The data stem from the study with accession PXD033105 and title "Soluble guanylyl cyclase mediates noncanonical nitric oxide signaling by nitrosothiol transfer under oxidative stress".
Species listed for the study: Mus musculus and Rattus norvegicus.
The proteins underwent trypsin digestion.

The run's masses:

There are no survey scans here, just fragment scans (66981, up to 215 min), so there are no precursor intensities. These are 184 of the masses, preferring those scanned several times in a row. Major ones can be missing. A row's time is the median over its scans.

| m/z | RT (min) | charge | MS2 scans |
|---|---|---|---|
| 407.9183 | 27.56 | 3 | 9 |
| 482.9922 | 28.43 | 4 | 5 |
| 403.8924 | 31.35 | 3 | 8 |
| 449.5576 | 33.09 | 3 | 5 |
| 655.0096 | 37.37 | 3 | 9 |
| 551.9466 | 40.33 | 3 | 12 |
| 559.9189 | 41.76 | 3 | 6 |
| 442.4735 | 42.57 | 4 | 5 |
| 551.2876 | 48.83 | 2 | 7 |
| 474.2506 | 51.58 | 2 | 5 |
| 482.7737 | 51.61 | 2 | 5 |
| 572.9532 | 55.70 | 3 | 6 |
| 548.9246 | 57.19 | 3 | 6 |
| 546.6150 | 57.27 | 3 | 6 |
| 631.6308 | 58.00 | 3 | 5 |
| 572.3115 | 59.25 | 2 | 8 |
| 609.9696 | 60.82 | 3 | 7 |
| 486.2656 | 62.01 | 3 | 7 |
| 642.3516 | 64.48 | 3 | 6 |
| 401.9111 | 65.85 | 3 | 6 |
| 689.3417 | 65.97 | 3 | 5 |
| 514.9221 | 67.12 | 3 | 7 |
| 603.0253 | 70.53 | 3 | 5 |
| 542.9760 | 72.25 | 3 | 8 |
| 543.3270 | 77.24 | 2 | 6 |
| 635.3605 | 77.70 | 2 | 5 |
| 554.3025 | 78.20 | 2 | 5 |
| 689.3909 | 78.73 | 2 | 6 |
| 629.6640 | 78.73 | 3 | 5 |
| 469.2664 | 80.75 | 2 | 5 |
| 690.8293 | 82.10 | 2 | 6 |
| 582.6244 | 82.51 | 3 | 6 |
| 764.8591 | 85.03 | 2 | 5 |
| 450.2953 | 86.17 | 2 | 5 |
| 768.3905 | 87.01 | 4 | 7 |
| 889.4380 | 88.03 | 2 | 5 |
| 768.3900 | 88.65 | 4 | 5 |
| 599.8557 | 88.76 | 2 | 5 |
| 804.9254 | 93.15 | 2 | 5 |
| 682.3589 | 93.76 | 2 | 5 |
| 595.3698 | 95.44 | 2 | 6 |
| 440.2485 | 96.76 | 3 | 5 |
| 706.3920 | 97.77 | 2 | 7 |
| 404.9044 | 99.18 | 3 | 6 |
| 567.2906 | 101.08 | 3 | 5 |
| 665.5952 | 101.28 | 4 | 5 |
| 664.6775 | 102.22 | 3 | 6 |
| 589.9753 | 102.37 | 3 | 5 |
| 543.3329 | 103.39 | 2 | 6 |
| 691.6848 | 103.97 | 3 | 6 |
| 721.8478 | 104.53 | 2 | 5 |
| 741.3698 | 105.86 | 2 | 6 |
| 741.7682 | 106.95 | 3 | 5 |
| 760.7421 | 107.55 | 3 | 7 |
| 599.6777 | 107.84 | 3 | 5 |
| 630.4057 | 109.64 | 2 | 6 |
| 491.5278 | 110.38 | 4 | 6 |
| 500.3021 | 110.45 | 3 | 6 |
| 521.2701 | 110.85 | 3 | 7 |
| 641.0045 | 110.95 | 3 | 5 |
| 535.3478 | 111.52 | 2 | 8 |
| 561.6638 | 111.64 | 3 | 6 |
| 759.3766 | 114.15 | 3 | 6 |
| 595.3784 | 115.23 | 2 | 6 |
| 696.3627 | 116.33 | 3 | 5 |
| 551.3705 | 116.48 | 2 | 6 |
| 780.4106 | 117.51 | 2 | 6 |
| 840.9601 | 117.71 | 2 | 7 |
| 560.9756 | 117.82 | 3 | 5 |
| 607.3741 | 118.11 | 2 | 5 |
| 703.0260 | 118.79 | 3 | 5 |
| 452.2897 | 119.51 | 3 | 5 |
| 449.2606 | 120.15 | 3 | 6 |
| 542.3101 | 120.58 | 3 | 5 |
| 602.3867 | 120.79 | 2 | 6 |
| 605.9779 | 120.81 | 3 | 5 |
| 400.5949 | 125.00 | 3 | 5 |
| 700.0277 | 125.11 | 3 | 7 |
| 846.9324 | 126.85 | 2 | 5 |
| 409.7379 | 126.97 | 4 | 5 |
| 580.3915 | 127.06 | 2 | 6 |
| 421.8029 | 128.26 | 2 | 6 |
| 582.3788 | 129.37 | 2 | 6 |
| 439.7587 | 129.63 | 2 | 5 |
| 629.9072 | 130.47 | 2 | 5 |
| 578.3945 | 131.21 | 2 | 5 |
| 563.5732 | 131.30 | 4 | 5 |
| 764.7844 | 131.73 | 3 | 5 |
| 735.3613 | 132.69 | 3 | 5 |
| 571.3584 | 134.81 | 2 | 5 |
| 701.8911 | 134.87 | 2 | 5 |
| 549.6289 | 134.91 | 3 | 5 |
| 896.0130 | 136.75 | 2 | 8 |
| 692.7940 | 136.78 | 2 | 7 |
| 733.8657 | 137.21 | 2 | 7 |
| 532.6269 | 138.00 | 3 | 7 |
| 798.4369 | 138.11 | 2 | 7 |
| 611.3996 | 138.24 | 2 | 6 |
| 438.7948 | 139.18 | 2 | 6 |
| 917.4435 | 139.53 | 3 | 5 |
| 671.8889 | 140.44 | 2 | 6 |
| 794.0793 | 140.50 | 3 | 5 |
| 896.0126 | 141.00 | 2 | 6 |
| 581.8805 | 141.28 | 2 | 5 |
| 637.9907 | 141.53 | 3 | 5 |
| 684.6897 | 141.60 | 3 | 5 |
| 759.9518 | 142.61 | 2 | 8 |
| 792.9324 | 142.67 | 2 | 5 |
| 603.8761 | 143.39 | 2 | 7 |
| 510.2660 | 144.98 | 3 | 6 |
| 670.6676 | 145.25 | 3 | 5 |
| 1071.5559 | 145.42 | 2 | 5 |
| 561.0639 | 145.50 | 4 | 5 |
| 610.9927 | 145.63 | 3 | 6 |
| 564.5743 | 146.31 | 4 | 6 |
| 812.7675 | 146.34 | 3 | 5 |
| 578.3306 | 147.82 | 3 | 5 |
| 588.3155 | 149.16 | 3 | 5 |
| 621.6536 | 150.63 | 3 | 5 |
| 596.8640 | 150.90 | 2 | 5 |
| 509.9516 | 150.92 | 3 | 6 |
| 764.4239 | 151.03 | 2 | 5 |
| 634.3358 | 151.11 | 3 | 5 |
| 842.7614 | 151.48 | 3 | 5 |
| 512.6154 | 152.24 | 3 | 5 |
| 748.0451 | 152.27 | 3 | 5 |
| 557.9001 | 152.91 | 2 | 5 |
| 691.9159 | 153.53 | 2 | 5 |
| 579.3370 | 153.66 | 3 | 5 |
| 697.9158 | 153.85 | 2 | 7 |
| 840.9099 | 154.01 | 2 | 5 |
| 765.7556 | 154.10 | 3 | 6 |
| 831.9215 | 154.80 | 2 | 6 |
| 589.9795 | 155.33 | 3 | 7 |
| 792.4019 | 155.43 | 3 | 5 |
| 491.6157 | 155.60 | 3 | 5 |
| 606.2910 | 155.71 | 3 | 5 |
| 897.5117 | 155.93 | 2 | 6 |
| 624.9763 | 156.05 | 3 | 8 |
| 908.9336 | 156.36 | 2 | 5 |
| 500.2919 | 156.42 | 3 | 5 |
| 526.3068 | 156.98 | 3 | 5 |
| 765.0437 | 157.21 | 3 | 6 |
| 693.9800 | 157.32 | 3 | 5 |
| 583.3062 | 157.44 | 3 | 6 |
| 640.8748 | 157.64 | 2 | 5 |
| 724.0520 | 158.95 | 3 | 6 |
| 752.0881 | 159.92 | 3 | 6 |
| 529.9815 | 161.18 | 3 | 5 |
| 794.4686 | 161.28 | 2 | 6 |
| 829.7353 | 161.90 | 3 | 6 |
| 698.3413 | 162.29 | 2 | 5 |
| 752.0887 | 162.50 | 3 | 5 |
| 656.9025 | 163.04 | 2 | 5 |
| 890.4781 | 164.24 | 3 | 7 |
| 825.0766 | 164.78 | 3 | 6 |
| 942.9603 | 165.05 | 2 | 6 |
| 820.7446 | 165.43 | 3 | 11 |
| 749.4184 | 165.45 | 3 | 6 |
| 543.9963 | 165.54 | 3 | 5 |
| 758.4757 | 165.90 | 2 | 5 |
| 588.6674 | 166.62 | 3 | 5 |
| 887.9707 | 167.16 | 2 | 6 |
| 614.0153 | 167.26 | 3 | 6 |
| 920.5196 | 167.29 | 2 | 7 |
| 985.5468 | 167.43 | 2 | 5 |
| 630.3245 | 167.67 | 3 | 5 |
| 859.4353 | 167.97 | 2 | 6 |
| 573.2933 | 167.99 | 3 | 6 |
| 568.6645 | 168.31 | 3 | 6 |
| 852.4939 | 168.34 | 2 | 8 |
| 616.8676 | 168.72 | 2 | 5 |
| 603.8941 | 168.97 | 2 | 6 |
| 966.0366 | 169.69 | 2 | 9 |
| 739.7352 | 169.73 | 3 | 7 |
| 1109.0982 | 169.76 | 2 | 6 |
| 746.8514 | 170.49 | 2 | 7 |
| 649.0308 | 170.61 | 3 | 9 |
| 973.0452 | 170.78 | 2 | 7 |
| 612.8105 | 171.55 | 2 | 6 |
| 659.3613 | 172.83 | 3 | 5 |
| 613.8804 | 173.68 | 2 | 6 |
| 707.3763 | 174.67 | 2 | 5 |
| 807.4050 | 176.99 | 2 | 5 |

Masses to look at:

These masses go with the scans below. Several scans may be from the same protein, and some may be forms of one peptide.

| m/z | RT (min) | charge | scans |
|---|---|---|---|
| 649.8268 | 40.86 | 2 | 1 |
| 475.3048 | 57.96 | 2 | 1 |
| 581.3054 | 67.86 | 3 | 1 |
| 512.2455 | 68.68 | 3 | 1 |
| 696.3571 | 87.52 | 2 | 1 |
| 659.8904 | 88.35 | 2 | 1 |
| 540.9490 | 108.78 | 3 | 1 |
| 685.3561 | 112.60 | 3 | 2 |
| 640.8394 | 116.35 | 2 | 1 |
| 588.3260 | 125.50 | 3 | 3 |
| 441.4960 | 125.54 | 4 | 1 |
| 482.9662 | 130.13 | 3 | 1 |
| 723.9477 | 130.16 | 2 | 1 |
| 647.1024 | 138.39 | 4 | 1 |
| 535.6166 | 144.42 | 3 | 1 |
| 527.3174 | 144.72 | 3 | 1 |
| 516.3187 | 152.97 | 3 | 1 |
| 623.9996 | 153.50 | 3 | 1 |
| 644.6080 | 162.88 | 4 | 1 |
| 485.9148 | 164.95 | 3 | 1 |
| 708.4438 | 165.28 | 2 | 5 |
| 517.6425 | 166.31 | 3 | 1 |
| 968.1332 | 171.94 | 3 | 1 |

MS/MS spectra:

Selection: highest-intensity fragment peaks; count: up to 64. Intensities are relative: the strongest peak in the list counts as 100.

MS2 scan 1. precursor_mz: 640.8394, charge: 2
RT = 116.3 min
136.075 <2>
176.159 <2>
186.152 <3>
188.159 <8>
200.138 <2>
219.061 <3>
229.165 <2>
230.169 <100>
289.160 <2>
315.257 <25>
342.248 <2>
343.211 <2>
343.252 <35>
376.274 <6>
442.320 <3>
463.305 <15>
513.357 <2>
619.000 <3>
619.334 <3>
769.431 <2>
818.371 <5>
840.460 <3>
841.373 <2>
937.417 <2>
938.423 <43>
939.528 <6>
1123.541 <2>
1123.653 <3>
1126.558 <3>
Marked peaks:
m/z 230.169: tag ion
m/z 315.257: a1
m/z 343.252: b1
m/z 376.274: y1
m/z 463.305: y2
m/z 818.371: b5
m/z 841.373: y5
m/z 938.423: y6
Proposed peptide: [+229.1629]-IPC[+45.9877]NDSK[+229.1629], 95%
Protein: Eukaryotic translation initiation factor 3 subunit I (Eif3i, B0BNA7, Rattus norvegicus)
Likely also present: [+229.1629]-IVAYTEK[+229.1629]/2 at m/z 641.39, with b2 442.320, b3 513.357, y4 769.431, y5 840.460, y6 939.528

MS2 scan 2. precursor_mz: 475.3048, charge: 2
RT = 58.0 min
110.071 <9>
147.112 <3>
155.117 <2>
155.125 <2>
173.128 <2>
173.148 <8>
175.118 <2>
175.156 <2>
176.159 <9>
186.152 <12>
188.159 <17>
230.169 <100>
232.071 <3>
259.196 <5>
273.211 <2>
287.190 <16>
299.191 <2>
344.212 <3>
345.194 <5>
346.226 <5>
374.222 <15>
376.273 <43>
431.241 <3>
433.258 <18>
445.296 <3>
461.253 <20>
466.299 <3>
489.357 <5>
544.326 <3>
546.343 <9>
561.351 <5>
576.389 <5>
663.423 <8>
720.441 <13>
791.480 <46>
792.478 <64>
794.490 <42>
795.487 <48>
Marked peaks: nothing assigned
Proposed peptide: unknown

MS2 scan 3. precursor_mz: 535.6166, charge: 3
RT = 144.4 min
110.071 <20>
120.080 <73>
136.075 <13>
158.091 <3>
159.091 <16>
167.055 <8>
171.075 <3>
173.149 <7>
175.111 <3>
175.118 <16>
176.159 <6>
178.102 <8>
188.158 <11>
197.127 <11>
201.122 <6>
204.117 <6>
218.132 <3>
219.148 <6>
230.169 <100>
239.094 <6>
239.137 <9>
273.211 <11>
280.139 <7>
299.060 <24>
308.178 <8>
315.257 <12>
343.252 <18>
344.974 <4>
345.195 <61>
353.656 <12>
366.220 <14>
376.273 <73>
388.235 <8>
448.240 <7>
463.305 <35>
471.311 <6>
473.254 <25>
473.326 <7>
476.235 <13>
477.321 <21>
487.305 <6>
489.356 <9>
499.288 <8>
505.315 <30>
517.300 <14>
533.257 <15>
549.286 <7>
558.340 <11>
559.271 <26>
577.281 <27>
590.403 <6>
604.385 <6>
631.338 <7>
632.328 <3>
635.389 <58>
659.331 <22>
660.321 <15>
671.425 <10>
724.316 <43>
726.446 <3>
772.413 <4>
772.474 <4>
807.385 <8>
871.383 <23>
Marked peaks:
m/z 120.080: immonium F
m/z 201.122: VT internal
m/z 230.169: tag ion
m/z 345.195: b1
m/z 376.273: y1
m/z 448.240: a2
m/z 463.305: y2
m/z 476.235: b2
m/z 549.286: a3
m/z 559.271: b3-H2O
m/z 577.281: b3
m/z 635.389: y4
m/z 660.321: b4-CH4SO
m/z 724.316: b4
m/z 807.385: b5-CH4SO
m/z 871.383: b5
Proposed peptide: [+229.1629]-DMTM[+15.9949]FVTASK[+229.1629], 99%
Protein: Eukaryotic translation initiation factor 3 subunit I (Eif3i, B0BNA7, Rattus norvegicus)

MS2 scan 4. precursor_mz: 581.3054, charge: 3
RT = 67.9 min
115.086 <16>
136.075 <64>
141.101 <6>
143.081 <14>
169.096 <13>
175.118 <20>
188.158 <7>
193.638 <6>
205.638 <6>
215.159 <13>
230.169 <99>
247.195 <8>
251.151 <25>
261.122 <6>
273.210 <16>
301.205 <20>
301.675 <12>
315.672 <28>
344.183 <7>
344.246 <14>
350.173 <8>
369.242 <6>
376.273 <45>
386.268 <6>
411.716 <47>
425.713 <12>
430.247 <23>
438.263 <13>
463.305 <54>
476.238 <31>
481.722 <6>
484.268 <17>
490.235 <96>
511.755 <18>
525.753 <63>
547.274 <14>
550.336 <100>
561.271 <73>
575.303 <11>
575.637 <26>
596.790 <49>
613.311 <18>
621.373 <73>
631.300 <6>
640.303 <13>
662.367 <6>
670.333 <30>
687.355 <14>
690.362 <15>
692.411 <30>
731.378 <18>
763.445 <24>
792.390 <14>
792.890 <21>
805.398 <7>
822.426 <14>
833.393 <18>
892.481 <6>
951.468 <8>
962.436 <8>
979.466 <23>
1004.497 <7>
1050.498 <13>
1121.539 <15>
Marked peaks:
m/z 115.086: AA-CO internal
m/z 136.075: immonium Y
m/z 143.081: AA internal
m/z 193.638: b1++
m/z 230.169: tag ion
m/z 251.151: b2++
m/z 315.672: b3++
m/z 344.183: b4++
m/z 376.273: y1
m/z 386.268: b1
m/z 425.713: b5++
m/z 463.305: y2
m/z 481.722: b6-NH3++
m/z 484.268: b2-NH3
m/z 490.235: b6++
m/z 525.753: b7++
m/z 550.336: y3
m/z 561.271: b8++
m/z 575.303: precursor-H2O+++
m/z 596.790: b9++
m/z 613.311: b3-NH3
m/z 621.373: y4
m/z 631.300: b10-H2O++
m/z 640.303: b10++
m/z 670.333: b4-NH3
m/z 687.355: b4
m/z 692.411: y5
m/z 763.445: y6
m/z 833.393: b5-NH3
m/z 892.481: y7
m/z 951.468: a6
m/z 962.436: b6-NH3
m/z 979.466: b6
m/z 1050.498: b7
m/z 1121.539: b8
Proposed peptide: [+229.1629]-RDEGYEAAASSK[+229.1629], 99%
Protein: U4/U6.U5 tri-snRNP-associated protein 1 (Sart1, Q5XIW8, Rattus norvegicus)

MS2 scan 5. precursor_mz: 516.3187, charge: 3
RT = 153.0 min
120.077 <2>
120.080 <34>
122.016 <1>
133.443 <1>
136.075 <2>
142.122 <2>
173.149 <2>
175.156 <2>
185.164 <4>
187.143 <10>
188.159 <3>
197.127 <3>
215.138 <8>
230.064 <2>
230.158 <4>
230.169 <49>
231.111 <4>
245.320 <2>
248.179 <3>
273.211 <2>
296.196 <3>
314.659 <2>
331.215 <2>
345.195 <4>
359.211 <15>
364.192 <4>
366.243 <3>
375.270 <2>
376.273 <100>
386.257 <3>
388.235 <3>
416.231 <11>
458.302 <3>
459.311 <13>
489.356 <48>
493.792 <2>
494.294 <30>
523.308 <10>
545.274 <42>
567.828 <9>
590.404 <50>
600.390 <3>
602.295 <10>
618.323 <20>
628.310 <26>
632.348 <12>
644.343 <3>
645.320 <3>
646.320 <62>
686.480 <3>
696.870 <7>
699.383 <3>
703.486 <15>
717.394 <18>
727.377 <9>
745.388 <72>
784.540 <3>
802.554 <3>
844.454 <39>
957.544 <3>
Marked peaks:
m/z 187.143: LT-CO internal
m/z 197.127: LT-H2O internal
m/z 215.138: LT internal
m/z 230.169: tag ion
m/z 331.215: a1
m/z 359.211: b1
m/z 376.273: y1
m/z 388.235: a2
m/z 416.231: b2
m/z 489.356: y2
m/z 545.274: b3
m/z 590.404: y3
m/z 618.323: a4
m/z 628.310: b4-H2O
m/z 646.320: b4
m/z 703.486: y4
m/z 717.394: a5
m/z 727.377: b5-H2O
m/z 745.388: b5
m/z 784.540: y5-H2O
m/z 802.554: y5
m/z 844.454: b6
m/z 957.544: b7
Proposed peptide: [+229.1629]-EGETVVLTLK[+229.1629], 99%
Protein: U4/U6.U5 tri-snRNP-associated protein 1 (Sart1, Q5XIW8, Rattus norvegicus)

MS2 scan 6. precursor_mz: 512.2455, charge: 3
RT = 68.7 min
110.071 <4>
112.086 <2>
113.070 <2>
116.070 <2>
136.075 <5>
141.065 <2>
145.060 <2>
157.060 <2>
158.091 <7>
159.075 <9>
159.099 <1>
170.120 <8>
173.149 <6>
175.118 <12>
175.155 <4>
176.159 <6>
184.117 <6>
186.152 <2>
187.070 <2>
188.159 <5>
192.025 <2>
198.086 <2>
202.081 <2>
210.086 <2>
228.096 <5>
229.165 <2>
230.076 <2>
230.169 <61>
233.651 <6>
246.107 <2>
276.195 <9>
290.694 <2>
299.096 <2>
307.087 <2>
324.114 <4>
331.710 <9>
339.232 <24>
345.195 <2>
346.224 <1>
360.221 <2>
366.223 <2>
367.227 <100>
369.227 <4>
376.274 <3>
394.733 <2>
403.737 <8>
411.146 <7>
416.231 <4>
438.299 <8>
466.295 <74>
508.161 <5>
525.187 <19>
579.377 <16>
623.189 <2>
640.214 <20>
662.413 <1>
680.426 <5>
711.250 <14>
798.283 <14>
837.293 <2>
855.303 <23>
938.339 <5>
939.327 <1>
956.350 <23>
Marked peaks:
m/z 110.071: immonium H
m/z 112.086: immonium R-NH3
m/z 141.065: TG-H2O internal
m/z 145.060: GS internal
m/z 158.091: y1-NH3
m/z 159.075: TG internal
m/z 175.118: y1
m/z 184.117: b1++
m/z 187.070: AD internal
m/z 202.081: NS internal
m/z 228.096: TGS-H2O internal
m/z 230.076: DN internal
m/z 230.169: tag ion
m/z 233.651: b2++
m/z 246.107: TGS internal
m/z 307.087: y2-NH3
m/z 324.114: y2
m/z 331.710: b4-H2O++
m/z 339.232: a1
m/z 360.221: b5-H2O++
m/z 367.227: b1
m/z 369.227: b5++
m/z 403.737: b6-H2O++
m/z 411.146: y3
m/z 438.299: a2
m/z 466.295: b2
m/z 508.161: y4-NH3
m/z 525.187: y4
m/z 579.377: b3
m/z 623.189: y5-NH3
m/z 640.214: y5
m/z 662.413: b4-H2O
m/z 680.426: b4
m/z 711.250: y6
m/z 798.283: y7
m/z 837.293: y8-H2O
m/z 855.303: y8
m/z 938.339: y9-H2O
m/z 939.327: y9-NH3
m/z 956.350: y9
Proposed peptide: [+229.1629]-HVLTGSADNSC[+45.9877]R, 99%
Protein: Eukaryotic translation initiation factor 3 subunit I (Eif3i, B0BNA7, Rattus norvegicus)

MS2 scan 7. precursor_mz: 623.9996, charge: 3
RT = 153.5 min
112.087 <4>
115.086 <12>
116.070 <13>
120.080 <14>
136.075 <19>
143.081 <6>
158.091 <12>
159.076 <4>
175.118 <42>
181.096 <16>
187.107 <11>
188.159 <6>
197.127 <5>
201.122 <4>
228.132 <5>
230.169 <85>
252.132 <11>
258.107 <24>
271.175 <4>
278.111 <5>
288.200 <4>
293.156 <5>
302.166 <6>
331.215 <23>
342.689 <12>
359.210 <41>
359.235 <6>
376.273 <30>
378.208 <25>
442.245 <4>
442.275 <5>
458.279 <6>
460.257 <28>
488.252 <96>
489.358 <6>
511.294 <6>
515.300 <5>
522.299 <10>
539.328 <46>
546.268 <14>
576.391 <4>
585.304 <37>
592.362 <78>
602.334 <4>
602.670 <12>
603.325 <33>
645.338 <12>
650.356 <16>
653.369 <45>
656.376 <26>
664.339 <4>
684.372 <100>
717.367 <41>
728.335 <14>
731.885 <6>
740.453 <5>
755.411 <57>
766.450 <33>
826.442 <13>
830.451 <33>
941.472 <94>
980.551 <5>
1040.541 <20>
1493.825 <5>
Marked peaks:
m/z 112.087: immonium R-NH3
m/z 115.086: AA-CO internal
m/z 143.081: AA internal
m/z 158.091: y1-NH3
m/z 175.118: y1
m/z 197.127: PV internal
m/z 228.132: IN internal
m/z 230.169: tag ion
m/z 258.107: AAD internal
m/z 271.175: y2-NH3
m/z 288.200: y2
m/z 302.166: y5++
m/z 331.215: a1
m/z 359.210: b1
m/z 359.235: y3
m/z 442.275: y4-CH4SO
m/z 460.257: a2
m/z 488.252: b2
m/z 539.328: y5-CH4SO
m/z 585.304: b3
m/z 602.670: precursor-CH4SO+++
m/z 603.325: y5
m/z 653.369: y6-CH4SO
m/z 656.376: a4
m/z 684.372: b4
m/z 717.367: y6
m/z 755.411: b5
m/z 766.450: y7-CH4SO
m/z 826.442: b6
m/z 830.451: y7
m/z 941.472: b7
m/z 980.551: y9-CH4SO
m/z 1040.541: b8
Proposed peptide: [+229.1629]-EEPVAADVINPM[+15.9949]ALR, 99%
Protein: U4/U6.U5 tri-snRNP-associated protein 1 (Sart1, Q5XIW8, Rattus norvegicus)

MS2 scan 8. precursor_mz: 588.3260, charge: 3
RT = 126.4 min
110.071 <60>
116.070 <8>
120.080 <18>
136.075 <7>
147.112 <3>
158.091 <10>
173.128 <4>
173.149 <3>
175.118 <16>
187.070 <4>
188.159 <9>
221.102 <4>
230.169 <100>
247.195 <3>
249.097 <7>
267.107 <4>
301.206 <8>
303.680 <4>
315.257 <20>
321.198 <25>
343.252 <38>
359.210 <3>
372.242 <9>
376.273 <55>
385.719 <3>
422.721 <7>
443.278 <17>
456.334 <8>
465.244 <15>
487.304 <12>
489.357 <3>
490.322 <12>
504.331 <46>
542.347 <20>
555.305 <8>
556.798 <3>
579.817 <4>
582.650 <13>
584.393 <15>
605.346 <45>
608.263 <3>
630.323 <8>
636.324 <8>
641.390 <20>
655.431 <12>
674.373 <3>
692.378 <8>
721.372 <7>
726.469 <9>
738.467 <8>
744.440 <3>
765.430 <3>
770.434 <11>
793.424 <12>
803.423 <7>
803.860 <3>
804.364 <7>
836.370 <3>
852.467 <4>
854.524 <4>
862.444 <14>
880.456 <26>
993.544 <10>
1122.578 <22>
Marked peaks:
m/z 110.071: immonium H
m/z 120.080: immonium F
m/z 230.169: tag ion
m/z 249.097: EH-H2O internal
m/z 267.107: EH internal
m/z 315.257: a1
m/z 321.198: y3++
m/z 343.252: b1
m/z 376.273: y1
m/z 385.719: y4++
m/z 487.304: y2-NH3
m/z 490.322: b2
m/z 504.331: y2
m/z 579.817: y8++
m/z 582.650: precursor-NH3+++
m/z 605.346: b3
m/z 630.323: b9++
m/z 641.390: y3
m/z 674.373: b4-H2O
m/z 692.378: b4
m/z 765.430: a5
m/z 770.434: y4
m/z 793.424: b5
m/z 852.467: a6
m/z 862.444: b6-H2O
m/z 880.456: b6
m/z 993.544: b7
m/z 1122.578: b8
Proposed peptide: [+229.1629]-LFDSTSLEHQK[+229.1629], 99%
Protein: Eukaryotic translation initiation factor 3 subunit I (Eif3i, B0BNA7, Rattus norvegicus)

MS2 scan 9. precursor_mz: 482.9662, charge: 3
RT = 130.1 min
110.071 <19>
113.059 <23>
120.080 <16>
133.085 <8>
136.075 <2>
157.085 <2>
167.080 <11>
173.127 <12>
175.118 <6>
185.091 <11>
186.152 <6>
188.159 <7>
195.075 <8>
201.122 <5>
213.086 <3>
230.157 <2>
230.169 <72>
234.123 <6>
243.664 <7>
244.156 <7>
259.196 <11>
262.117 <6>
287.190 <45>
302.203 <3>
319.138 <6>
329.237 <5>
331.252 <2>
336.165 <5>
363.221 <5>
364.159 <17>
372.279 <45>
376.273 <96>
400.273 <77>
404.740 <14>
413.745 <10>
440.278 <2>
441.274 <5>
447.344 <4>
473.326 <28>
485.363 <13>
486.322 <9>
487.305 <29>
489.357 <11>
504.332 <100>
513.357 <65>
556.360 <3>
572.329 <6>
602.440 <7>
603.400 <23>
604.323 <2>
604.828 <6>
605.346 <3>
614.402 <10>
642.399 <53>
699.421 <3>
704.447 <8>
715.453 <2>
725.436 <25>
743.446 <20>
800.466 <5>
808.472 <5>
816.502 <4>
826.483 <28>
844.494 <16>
Marked peaks:
m/z 173.127: TV-CO internal
m/z 201.122: TV internal
m/z 230.169: tag ion
m/z 244.156: y2-NH3++
m/z 259.196: a1
m/z 287.190: b1
m/z 302.203: y3++
m/z 372.279: a2
m/z 376.273: y1
m/z 400.273: b2
m/z 485.363: a3
m/z 486.322: y2-H2O
m/z 487.305: y2-NH3
m/z 504.332: y2
m/z 513.357: b3
m/z 603.400: y3
m/z 614.402: a4
m/z 642.399: b4
m/z 704.447: y4
m/z 715.453: a5
m/z 725.436: b5-H2O
m/z 743.446: b5
m/z 816.502: a6
m/z 826.483: b6-H2O
m/z 844.494: b6
Proposed peptide: [+229.1629]-GLLETTVQK[+229.1629], 99%
Protein: U4/U6.U5 tri-snRNP-associated protein 1 (Sart1, Q5XIW8, Rattus norvegicus)

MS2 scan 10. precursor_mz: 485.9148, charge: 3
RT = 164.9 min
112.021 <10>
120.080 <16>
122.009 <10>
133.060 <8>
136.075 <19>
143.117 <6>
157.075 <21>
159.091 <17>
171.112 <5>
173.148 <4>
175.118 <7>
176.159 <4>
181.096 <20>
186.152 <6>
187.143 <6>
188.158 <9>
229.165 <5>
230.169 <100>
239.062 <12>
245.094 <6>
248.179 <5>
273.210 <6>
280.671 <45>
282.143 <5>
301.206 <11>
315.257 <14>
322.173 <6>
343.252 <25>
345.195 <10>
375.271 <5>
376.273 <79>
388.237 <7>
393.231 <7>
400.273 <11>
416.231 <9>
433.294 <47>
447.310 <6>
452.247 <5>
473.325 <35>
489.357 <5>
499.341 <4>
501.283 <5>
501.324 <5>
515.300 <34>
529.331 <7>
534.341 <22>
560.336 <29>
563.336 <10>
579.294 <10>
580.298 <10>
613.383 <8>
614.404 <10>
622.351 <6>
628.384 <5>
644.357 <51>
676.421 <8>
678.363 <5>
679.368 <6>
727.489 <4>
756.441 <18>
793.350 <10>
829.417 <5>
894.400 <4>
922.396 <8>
Marked peaks:
m/z 159.091: immonium W
m/z 230.169: tag ion
m/z 315.257: a1
m/z 343.252: b1
m/z 376.273: y1
m/z 433.294: y2
m/z 529.331: b2
m/z 534.341: y3
m/z 644.357: b3
m/z 793.350: b4
m/z 894.400: a5
m/z 922.396: b5
Proposed peptide: [+229.1629]-LWDC[+45.9877]ETGK[+229.1629], 99%
Protein: Eukaryotic translation initiation factor 3 subunit I (Eif3i, B0BNA7, Rattus norvegicus)

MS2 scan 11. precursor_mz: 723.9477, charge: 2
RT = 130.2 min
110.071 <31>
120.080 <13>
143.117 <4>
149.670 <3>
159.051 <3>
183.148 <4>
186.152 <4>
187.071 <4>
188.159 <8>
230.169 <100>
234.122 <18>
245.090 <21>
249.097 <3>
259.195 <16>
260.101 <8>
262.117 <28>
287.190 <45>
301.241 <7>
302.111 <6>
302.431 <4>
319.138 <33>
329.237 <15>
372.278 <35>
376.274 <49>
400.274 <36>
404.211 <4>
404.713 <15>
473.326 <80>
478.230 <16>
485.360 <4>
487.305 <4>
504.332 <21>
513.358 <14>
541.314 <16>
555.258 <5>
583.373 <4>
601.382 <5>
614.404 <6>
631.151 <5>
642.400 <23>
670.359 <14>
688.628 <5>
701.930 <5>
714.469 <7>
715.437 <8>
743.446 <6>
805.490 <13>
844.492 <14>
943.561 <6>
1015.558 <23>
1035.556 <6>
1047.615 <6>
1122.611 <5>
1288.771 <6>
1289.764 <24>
Same neutral mass as scan 9, in a different charge state and at about the same time. The peaks in common include that scan's b1, b2, b3, b4, b5, b6, y1 and y2.
Marked peaks:
m/z 230.169: tag ion
m/z 259.195: a1
m/z 287.190: b1
m/z 372.278: a2
m/z 376.274: y1
m/z 400.274: b2
m/z 485.360: a3
m/z 487.305: y2-NH3
m/z 504.332: y2
m/z 513.358: b3
m/z 614.404: a4
m/z 642.400: b4
m/z 715.437: precursor-NH3++
m/z 743.446: b5
m/z 805.490: y5
m/z 844.492: b6
m/z 943.561: b7
m/z 1047.615: y7
Proposed peptide: [+229.1629]-GLLETTVQK[+229.1629], 99%
Protein: U4/U6.U5 tri-snRNP-associated protein 1 (Sart1, Q5XIW8, Rattus norvegicus)

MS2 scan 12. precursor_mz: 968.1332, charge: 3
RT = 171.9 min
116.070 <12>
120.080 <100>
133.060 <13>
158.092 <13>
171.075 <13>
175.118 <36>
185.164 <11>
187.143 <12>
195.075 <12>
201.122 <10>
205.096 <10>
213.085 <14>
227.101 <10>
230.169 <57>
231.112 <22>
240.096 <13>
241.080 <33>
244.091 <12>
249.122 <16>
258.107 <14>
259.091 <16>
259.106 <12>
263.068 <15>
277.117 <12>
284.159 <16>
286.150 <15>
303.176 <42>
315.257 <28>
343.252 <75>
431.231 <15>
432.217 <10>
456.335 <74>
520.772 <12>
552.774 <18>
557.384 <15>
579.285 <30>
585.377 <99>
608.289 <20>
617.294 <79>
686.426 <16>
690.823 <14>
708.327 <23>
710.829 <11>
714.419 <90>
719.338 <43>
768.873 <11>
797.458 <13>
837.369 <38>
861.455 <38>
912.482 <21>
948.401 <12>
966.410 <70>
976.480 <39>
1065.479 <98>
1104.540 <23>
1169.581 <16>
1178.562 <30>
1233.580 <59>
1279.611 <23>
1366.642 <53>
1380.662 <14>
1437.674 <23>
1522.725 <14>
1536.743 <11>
Marked peaks:
m/z 120.080: immonium F
m/z 158.092: y1-NH3
m/z 175.118: y1
m/z 205.096: FG internal
m/z 230.169: tag ion
m/z 240.096: QE-H2O internal
m/z 241.080: EE-H2O internal
m/z 244.091: DQ internal
m/z 249.122: EF-CO internal
m/z 258.107: QE internal
m/z 259.091: EE internal
m/z 259.106: EF-H2O internal
m/z 263.068: M[+15.9949]D internal
m/z 277.117: EF internal
m/z 286.150: y2-NH3
m/z 303.176: y2
m/z 315.257: a1
m/z 343.252: b1
m/z 432.217: y3
m/z 456.335: b2
m/z 557.384: a3
m/z 579.285: y4
m/z 585.377: b3
m/z 686.426: a4
m/z 708.327: y5
m/z 714.419: b4
m/z 797.458: b5-CH4SO
m/z 837.369: y6
m/z 861.455: b5
m/z 912.482: b6-CH4SO
m/z 948.401: y7-H2O
m/z 966.410: y7
m/z 976.480: b6
m/z 1065.479: y8
m/z 1104.540: b7
m/z 1169.581: b8-CH4SO
m/z 1178.562: y9
m/z 1233.580: b8
m/z 1279.611: y10
m/z 1366.642: y11
m/z 1437.674: b10
m/z 1522.725: y13
m/z 1536.743: b11
Proposed peptide: [+229.1629]-LLEEM[+15.9949]DQEFGVSTLVEEEFEQR, 99%
Protein: U4/U6.U5 tri-snRNP-associated protein 1 (Sart1, Q5XIW8, Rattus norvegicus)

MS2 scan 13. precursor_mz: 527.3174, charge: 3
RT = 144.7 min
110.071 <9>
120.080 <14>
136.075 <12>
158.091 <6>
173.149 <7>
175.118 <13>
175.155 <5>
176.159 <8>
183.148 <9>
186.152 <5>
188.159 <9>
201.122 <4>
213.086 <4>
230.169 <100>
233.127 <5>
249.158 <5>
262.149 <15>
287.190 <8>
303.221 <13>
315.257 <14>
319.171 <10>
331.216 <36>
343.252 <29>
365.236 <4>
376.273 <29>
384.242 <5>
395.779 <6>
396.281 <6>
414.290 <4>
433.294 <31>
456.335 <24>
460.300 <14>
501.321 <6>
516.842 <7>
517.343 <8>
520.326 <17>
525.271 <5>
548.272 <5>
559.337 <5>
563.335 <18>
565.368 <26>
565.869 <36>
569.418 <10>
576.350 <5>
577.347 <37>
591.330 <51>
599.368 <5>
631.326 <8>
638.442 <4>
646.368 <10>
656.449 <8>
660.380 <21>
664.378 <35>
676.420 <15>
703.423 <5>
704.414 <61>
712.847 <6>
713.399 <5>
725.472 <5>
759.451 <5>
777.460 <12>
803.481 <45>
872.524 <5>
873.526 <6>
Marked peaks:
m/z 136.075: immonium Y
m/z 201.122: LS internal
m/z 230.169: tag ion
m/z 303.221: a1
m/z 331.216: b1
m/z 376.273: y1
m/z 433.294: y2
m/z 520.326: y3
m/z 559.337: y4-H2O
m/z 563.335: a3
m/z 577.347: y4
m/z 591.330: b3
m/z 646.368: y5-H2O
m/z 664.378: y5
m/z 676.420: a4
m/z 704.414: b4
m/z 759.451: y6-H2O
m/z 777.460: y6
m/z 803.481: b5
Proposed peptide: [+229.1629]-TPYIVLSGSGK[+229.1629], 99%
Protein: U4/U6.U5 tri-snRNP-associated protein 1 (Sart1, Q5XIW8, Rattus norvegicus)

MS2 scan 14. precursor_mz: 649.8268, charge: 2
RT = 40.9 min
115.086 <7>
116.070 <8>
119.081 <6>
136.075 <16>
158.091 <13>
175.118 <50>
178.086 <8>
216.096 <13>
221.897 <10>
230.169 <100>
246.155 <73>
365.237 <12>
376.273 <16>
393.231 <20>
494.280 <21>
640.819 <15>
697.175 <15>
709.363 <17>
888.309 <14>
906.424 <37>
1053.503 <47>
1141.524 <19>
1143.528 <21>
Marked peaks:
m/z 136.075: immonium Y
m/z 158.091: y1-NH3
m/z 175.118: y1
m/z 216.096: QS internal
m/z 230.169: tag ion
m/z 246.155: y2
m/z 365.237: a1
m/z 393.231: b1
m/z 494.280: b2
m/z 640.819: precursor-H2O++
m/z 709.363: b4
m/z 906.424: y8
m/z 1053.503: b7
Proposed peptide: [+229.1629]-YTQSSQEAR, 99%
Protein: CASP8 and FADD-like apoptosis regulator (Cflar, F7FBZ4, Rattus norvegicus)

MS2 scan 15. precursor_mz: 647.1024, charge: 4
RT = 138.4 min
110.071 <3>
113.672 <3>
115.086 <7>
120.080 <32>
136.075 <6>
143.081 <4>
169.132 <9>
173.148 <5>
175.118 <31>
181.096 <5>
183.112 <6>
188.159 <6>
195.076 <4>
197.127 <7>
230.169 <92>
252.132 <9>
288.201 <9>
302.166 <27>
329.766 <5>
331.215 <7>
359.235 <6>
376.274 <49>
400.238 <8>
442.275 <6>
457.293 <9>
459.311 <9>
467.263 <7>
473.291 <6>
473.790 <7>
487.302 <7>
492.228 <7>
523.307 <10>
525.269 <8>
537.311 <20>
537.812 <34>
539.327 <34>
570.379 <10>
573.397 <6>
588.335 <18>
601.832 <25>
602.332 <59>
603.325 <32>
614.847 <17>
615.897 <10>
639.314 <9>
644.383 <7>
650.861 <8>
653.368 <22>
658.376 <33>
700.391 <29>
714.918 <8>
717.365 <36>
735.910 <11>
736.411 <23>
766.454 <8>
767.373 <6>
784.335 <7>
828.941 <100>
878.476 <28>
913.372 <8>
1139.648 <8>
Against scan 7, this peptide measures about 715.40 Da heavier. Recurring here: scan 7's y1, y2, y3, y5, y5++ and y6.
Marked peaks:
m/z 115.086: AA-CO internal
m/z 143.081: AA internal
m/z 169.132: PV-CO internal
m/z 175.118: y1
m/z 197.127: PV internal
m/z 230.169: tag ion
m/z 288.201: y2
m/z 302.166: y5++
m/z 331.215: a1
m/z 359.235: y3
m/z 442.275: y4-CH4SO
m/z 459.311: TK[+229.1629] internal
m/z 473.291: b5++
m/z 473.790: b5++ 13C
m/z 487.302: K[+229.1629]E internal
m/z 537.812: b6++
m/z 539.327: y5-CH4SO
m/z 602.332: b7++
m/z 603.325: y5
m/z 650.861: b8++
m/z 653.368: y6-CH4SO
m/z 700.391: b9++
m/z 717.365: y6
m/z 735.910: b10++
m/z 766.454: y7-CH4SO
m/z 828.941: b12++
m/z 878.476: b13++
Proposed peptide: [+229.1629]-EAGTK[+229.1629]EEPVAADVINPM[+15.9949]ALR, 99%
Protein: U4/U6.U5 tri-snRNP-associated protein 1 (Sart1, Q5XIW8, Rattus norvegicus)

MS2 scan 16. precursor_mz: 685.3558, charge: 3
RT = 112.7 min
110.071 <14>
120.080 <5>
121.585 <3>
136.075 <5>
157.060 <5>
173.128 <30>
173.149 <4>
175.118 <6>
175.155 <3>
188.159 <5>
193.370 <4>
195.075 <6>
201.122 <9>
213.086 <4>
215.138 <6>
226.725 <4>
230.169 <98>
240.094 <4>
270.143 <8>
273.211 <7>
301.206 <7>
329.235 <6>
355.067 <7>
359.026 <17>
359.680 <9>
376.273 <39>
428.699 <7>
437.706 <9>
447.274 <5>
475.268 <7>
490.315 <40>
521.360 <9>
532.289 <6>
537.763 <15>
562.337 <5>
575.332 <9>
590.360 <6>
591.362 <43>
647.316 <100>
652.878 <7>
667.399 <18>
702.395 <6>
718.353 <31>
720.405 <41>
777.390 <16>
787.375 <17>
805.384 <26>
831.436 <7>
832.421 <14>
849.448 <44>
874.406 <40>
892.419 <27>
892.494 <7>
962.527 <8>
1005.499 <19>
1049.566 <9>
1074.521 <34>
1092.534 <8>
Marked peaks:
m/z 173.128: SL-CO internal
m/z 201.122: SL internal
m/z 230.169: tag ion
m/z 273.211: a1
m/z 301.206: b1
m/z 376.273: y1
m/z 447.274: a3
m/z 475.268: b3
m/z 490.315: y2
m/z 532.289: b4
m/z 591.362: y3
m/z 647.316: b5
m/z 702.395: y4-H2O
m/z 718.353: b6
m/z 720.405: y4
m/z 777.390: a7
m/z 787.375: b7-H2O
m/z 805.384: b7
m/z 831.436: y5-H2O
m/z 832.421: y5-NH3
m/z 849.448: y5
m/z 874.406: b8-H2O
m/z 892.419: b8
m/z 962.527: y6
m/z 1005.499: b9
m/z 1049.566: y7
m/z 1074.521: b10-H2O
m/z 1092.534: b10
Proposed peptide: [+229.1629]-ASSGDASSLSIEETNK[+229.1629], 99%
Protein: U4/U6.U5 tri-snRNP-associated protein 1 (Sart1, Q5XIW8, Rattus norvegicus)

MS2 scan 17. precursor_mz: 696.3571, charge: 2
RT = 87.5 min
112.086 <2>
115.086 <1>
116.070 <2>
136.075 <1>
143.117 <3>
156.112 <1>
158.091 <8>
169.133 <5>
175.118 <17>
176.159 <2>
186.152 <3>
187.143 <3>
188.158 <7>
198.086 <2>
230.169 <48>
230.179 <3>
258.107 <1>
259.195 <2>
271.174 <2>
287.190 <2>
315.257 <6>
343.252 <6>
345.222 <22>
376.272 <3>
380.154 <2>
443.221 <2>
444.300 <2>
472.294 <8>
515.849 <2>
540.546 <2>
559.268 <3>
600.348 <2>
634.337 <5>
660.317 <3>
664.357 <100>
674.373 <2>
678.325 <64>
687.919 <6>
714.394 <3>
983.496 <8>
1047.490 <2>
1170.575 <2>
Marked peaks:
m/z 112.086: immonium R-NH3
m/z 158.091: y1-NH3
m/z 175.118: y1
m/z 230.169: tag ion
m/z 258.107: EQ internal
m/z 271.174: y2-NH3
m/z 315.257: a1
m/z 343.252: b1
m/z 345.222: y3
m/z 443.221: y4-NH3
m/z 444.300: a2
m/z 472.294: b2
m/z 600.348: b3
m/z 664.357: precursor-CH4SO++
m/z 678.325: y6
m/z 714.394: b5
m/z 983.496: b8-CH4SO
m/z 1047.490: b8
Proposed peptide: [+229.1629]-LEQGGM[+15.9949]ADGLR, 99%
Protein: U4/U6.U5 tri-snRNP-associated protein 1 (Sart1, Q5XIW8, Rattus norvegicus)

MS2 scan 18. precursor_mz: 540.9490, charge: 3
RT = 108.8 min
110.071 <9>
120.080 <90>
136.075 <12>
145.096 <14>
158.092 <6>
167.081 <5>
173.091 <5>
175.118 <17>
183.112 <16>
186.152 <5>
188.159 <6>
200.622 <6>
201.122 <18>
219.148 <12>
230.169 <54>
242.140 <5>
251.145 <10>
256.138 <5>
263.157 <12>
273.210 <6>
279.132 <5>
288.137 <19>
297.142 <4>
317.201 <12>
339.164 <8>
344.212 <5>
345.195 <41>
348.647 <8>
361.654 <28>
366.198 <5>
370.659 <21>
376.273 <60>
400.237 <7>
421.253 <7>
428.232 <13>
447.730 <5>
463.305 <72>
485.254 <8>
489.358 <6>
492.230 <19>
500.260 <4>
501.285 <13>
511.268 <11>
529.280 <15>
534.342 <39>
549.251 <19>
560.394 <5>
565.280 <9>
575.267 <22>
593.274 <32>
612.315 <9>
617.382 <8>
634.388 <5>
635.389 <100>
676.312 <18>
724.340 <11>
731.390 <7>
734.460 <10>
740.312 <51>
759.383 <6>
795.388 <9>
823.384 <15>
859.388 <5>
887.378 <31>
Against scan 3, this peptide measures about 16.00 Da heavier. Shared peaks include scan 3's b1, y1, y2 and y4. Moved by the same mass: scan 3's b2 to 492.230, b3 to 593.274, b4 to 740.312, b5 to 887.378.
Marked peaks:
m/z 120.080: immonium F
m/z 145.096: TA-CO internal
m/z 173.091: TA internal
m/z 183.112: VT-H2O internal
m/z 201.122: VT internal
m/z 230.169: tag ion
m/z 317.201: a1
m/z 345.195: b1
m/z 376.273: y1
m/z 428.232: b2-CH4SO
m/z 463.305: y2
m/z 492.230: b2
m/z 529.280: b3-CH4SO
m/z 534.342: y3
m/z 565.280: a3
m/z 575.267: b3-H2O
m/z 593.274: b3
m/z 617.382: y4-H2O
m/z 635.389: y4
m/z 676.312: b4-CH4SO
m/z 734.460: y5
m/z 740.312: b4
m/z 823.384: b5-CH4SO
m/z 859.388: a5
m/z 887.378: b5
Proposed peptide: [+229.1629]-DM[+15.9949]TM[+15.9949]FVTASK[+229.1629], 99%
Protein: Eukaryotic translation initiation factor 3 subunit I (Eif3i, B0BNA7, Rattus norvegicus)

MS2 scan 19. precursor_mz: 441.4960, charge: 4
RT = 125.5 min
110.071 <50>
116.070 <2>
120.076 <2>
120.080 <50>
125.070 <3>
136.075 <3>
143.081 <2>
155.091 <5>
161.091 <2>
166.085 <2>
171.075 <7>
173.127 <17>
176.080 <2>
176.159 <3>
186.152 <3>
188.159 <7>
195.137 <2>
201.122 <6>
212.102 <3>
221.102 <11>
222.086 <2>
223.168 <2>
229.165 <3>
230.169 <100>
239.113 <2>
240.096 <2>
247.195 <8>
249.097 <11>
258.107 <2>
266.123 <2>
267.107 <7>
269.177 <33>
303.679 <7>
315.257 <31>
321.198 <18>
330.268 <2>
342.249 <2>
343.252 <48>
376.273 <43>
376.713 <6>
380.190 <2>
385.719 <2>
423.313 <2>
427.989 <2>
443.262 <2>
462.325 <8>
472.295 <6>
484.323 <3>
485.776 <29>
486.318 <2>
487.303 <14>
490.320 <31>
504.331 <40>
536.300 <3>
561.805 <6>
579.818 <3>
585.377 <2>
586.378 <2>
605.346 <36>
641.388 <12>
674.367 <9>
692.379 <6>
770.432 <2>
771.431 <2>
The same neutral mass as scan 8, at another charge. The peaks in common include scan 8's b4, y1, y2, y3, y3++, y4, y4++ and y8++.
Marked peaks:
m/z 110.071: immonium H
m/z 120.080: immonium F
m/z 173.127: SL-CO internal
m/z 201.122: SL internal
m/z 230.169: tag ion
m/z 239.113: EH-CO internal
m/z 249.097: EH-H2O internal
m/z 266.123: HQ internal
m/z 267.107: EH internal
m/z 315.257: a1
m/z 321.198: y3++
m/z 343.252: b1
m/z 376.273: y1
m/z 376.713: y4-H2O++
m/z 380.190: LEH internal
m/z 385.719: y4++
m/z 462.325: a2
m/z 485.776: y6++
m/z 486.318: y2-H2O
m/z 487.303: y2-NH3
m/z 490.320: b2
m/z 504.331: y2
m/z 536.300: y7++
m/z 579.818: y8++
m/z 605.346: b3
m/z 641.388: y3
m/z 674.367: b4-H2O
m/z 692.379: b4
m/z 770.432: y4
Proposed peptide: [+229.1629]-LFDSTSLEHQK[+229.1629], 99%
Protein: Eukaryotic translation initiation factor 3 subunit I (Eif3i, B0BNA7, Rattus norvegicus)

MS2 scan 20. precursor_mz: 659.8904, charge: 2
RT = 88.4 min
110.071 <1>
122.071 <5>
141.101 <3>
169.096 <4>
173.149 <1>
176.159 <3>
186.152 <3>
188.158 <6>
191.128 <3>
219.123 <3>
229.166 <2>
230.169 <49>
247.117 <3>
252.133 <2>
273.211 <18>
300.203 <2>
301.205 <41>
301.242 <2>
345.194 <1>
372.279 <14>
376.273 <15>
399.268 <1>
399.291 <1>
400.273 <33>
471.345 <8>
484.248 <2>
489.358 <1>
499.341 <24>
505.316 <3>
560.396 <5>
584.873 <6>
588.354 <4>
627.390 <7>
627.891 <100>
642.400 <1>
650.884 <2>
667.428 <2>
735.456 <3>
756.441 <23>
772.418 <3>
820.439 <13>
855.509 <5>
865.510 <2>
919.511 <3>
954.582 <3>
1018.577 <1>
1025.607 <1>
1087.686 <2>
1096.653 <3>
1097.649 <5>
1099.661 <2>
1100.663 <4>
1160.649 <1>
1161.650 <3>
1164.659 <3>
Marked peaks:
m/z 230.169: tag ion
m/z 273.211: a1
m/z 301.205: b1
m/z 372.279: a2
m/z 376.273: y1
m/z 400.273: b2
m/z 471.345: a3
m/z 499.341: b3
m/z 505.316: y2
m/z 588.354: y3-CH4SO
m/z 627.891: precursor-CH4SO++
m/z 650.884: precursor-H2O++
m/z 667.428: b5
m/z 756.441: y5-CH4SO
m/z 820.439: y5
m/z 855.509: y6-CH4SO
m/z 919.511: y6
m/z 954.582: y7-CH4SO
m/z 1018.577: y7
Proposed peptide: [+229.1629]-AVVPAM[+15.9949]EK[+229.1629], 99%
Protein: Dehydrogenase/reductase SDR family member 4 (Dhrs4, Q8VID1, Rattus norvegicus)

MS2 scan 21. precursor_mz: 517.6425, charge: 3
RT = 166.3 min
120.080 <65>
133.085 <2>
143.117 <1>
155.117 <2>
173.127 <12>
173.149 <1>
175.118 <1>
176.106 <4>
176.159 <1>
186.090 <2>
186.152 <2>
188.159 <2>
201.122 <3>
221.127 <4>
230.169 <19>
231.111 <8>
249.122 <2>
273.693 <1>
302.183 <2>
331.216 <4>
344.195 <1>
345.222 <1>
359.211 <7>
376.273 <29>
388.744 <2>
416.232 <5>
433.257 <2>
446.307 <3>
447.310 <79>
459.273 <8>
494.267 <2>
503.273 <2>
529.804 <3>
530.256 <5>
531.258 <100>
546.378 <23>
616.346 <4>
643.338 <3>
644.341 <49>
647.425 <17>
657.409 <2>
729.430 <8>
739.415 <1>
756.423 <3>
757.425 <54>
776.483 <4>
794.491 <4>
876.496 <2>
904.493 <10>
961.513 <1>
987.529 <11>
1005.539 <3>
Marked peaks:
m/z 120.080: immonium F
m/z 173.127: TV-CO internal
m/z 201.122: TV internal
m/z 221.127: FT-CO internal
m/z 230.169: tag ion
m/z 231.111: FT-H2O internal
m/z 249.122: FT internal
m/z 273.693: y3++
m/z 331.216: a1
m/z 359.211: b1
m/z 376.273: y1
m/z 388.744: y5-H2O++
m/z 416.232: b2
m/z 447.310: y2
m/z 531.258: b3
m/z 546.378: y3
m/z 616.346: a4
m/z 644.341: b4
m/z 647.425: y4
m/z 729.430: a5
m/z 739.415: b5-H2O
m/z 757.425: b5
m/z 776.483: y5-H2O
m/z 794.491: y5
m/z 876.496: a6
m/z 904.493: b6
m/z 987.529: b7-H2O
m/z 1005.539: b7
Proposed peptide: [+229.1629]-EGDLLFTVAK[+229.1629], 99%
Protein: Eukaryotic translation initiation factor 3 subunit I (Eif3i, B0BNA7, Rattus norvegicus)

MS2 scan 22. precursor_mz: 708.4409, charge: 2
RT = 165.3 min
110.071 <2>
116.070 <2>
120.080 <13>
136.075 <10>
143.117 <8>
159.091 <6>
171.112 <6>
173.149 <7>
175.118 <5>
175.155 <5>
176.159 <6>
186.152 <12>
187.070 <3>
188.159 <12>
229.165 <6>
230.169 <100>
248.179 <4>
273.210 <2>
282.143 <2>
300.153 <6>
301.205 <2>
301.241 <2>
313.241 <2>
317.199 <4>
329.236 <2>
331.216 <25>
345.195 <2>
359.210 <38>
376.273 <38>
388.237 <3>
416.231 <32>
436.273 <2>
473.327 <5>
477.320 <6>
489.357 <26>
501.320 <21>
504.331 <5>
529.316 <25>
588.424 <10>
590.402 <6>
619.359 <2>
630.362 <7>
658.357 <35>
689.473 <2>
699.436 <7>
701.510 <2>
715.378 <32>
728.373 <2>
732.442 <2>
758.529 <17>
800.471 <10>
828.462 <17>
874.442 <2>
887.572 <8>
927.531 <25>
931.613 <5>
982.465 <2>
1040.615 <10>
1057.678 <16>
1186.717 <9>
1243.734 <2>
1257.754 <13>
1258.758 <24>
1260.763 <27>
Marked peaks:
m/z 143.117: GL-CO internal
m/z 171.112: GL internal
m/z 187.070: EG internal
m/z 230.169: tag ion
m/z 282.143: GLE-H2O internal
m/z 300.153: GLE internal
m/z 331.216: a1
m/z 359.210: b1
m/z 376.273: y1
m/z 388.237: a2
m/z 416.231: b2
m/z 489.357: y2
m/z 501.320: a3
m/z 529.316: b3
m/z 588.424: y3
m/z 630.362: a4
m/z 658.357: b4
m/z 699.436: precursor-H2O++
m/z 701.510: y4
m/z 715.378: b5
m/z 758.529: y5
m/z 800.471: a6
m/z 828.462: b6
m/z 887.572: y6
m/z 927.531: b7
m/z 1040.615: b8
m/z 1057.678: y8
Proposed peptide: [+229.1629]-EGLEGLVLK[+229.1629], 99%
Protein: DNA ligase 3 (Lig3, P97386, Mus musculus)

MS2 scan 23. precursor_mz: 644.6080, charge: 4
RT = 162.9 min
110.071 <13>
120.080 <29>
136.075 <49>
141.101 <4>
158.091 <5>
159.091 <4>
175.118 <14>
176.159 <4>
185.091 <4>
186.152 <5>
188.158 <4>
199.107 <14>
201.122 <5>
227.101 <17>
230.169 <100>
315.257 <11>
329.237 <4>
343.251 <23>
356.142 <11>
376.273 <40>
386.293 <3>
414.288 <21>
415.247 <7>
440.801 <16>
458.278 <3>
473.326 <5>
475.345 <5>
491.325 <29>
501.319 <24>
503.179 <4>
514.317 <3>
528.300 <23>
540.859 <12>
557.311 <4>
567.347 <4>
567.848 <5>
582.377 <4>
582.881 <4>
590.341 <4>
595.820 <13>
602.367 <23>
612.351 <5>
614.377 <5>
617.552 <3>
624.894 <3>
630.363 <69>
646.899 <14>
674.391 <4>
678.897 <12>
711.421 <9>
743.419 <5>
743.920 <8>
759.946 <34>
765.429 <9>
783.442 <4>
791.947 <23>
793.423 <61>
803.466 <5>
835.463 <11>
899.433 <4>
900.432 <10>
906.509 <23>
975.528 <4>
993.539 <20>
Marked peaks:
m/z 120.080: immonium F
m/z 136.075: immonium Y
m/z 185.091: SP internal
m/z 199.107: PE-CO internal
m/z 201.122: LS internal
m/z 227.101: PE internal
m/z 230.169: tag ion
m/z 315.257: a1
m/z 343.251: b1
m/z 356.142: PEE internal
m/z 376.273: y1
m/z 386.293: a2
m/z 414.288: b2
m/z 440.801: y3++
m/z 473.326: a3
m/z 491.325: y4++
m/z 501.319: b3
m/z 503.179: PEEM[+15.9949] internal
m/z 528.300: y9+++
m/z 540.859: y5++
m/z 557.311: y10+++
m/z 582.377: y6-CH4SO++
m/z 582.881: y6-CH4SO++ 13C
m/z 602.367: a4
m/z 612.351: b4-H2O
m/z 614.377: y6++
m/z 630.363: b4
m/z 646.899: y7-CH4SO++
m/z 678.897: y7++
m/z 711.421: y8-CH4SO++
m/z 743.419: y8++
m/z 743.920: y8++ 13C
m/z 759.946: y9-CH4SO++
m/z 765.429: a5
m/z 791.947: y9++
m/z 793.423: b5
m/z 803.466: y10-CH4SO++
m/z 835.463: y10++
m/z 906.509: b6
m/z 975.528: b7-H2O
m/z 993.539: b7
Proposed peptide: [+229.1629]-LASEYLSPEEM[+15.9949]VTFK[+229.1629]K[+229.1629], 99%
Protein: U4/U6.U5 tri-snRNP-associated protein 1 (Sart1, Q5XIW8, Rattus norvegicus)

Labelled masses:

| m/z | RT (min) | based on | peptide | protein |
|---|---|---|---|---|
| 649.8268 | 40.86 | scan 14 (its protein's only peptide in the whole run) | [+229.1629]-YTQSSQEAR | Cflar (rests on one peptide) |
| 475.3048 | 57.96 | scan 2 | unassigned | - |
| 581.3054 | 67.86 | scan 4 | [+229.1629]-RDEGYEAAASSK[+229.1629] | Sart1 |
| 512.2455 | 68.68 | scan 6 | [+229.1629]-HVLTGSADNSC[+45.9877]R | Eif3i |
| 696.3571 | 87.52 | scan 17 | [+229.1629]-LEQGGM[+15.9949]ADGLR | Sart1 |
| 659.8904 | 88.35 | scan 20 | [+229.1629]-AVVPAM[+15.9949]EK[+229.1629] | Dhrs4 |
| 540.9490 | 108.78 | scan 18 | [+229.1629]-DM[+15.9949]TM[+15.9949]FVTASK[+229.1629] | Eif3i |
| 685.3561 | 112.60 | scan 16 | [+229.1629]-ASSGDASSLSIEETNK[+229.1629] | Sart1 |
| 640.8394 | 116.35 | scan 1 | [+229.1629]-IPC[+45.9877]NDSK[+229.1629] | Eif3i |
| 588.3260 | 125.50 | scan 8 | [+229.1629]-LFDSTSLEHQK[+229.1629] | Eif3i |
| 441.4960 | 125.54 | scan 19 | [+229.1629]-LFDSTSLEHQK[+229.1629] | Eif3i |
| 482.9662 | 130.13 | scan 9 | [+229.1629]-GLLETTVQK[+229.1629] | Sart1 |
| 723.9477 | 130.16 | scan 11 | [+229.1629]-GLLETTVQK[+229.1629] | Sart1 |
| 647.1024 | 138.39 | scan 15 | [+229.1629]-EAGTK[+229.1629]EEPVAADVINPM[+15.9949]ALR | Sart1 |
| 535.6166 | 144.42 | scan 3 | [+229.1629]-DMTM[+15.9949]FVTASK[+229.1629] | Eif3i |
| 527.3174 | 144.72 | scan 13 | [+229.1629]-TPYIVLSGSGK[+229.1629] | Sart1 |
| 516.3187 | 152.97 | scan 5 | [+229.1629]-EGETVVLTLK[+229.1629] | Sart1 |
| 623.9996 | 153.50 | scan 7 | [+229.1629]-EEPVAADVINPM[+15.9949]ALR | Sart1 |
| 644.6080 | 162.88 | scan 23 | [+229.1629]-LASEYLSPEEM[+15.9949]VTFK[+229.1629]K[+229.1629] | Sart1 |
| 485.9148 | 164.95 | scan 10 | [+229.1629]-LWDC[+45.9877]ETGK[+229.1629] | Eif3i |
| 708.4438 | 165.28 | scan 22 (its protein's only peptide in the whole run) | [+229.1629]-EGLEGLVLK[+229.1629] | Lig3 (rests on one peptide) |
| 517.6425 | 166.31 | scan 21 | [+229.1629]-EGDLLFTVAK[+229.1629] | Eif3i |
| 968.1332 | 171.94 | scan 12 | [+229.1629]-LLEEM[+15.9949]DQEFGVSTLVEEEFEQR | Sart1 |

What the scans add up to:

- Scans 1, 3, 6, 8, 10, 18, 19 and 21: 6 peptides of Eukaryotic translation initiation factor 3 subunit I (Eif3i, B0BNA7, Rattus norvegicus). These scans cover residues 21-30, 66-85, 142-148, 199-208 and 214-224 of its 325 residues.
- Scans 4, 5, 7, 9, 11, 12, 13, 15, 16, 17 and 23: 10 peptides of U4/U6.U5 tri-snRNP-associated protein 1 (Sart1, Q5XIW8, Rattus norvegicus). These scans cover residues 98-125, 143-162, 223-244, 268-277, 351-361, 386-401, 655-663 and 787-797 of its 806 residues.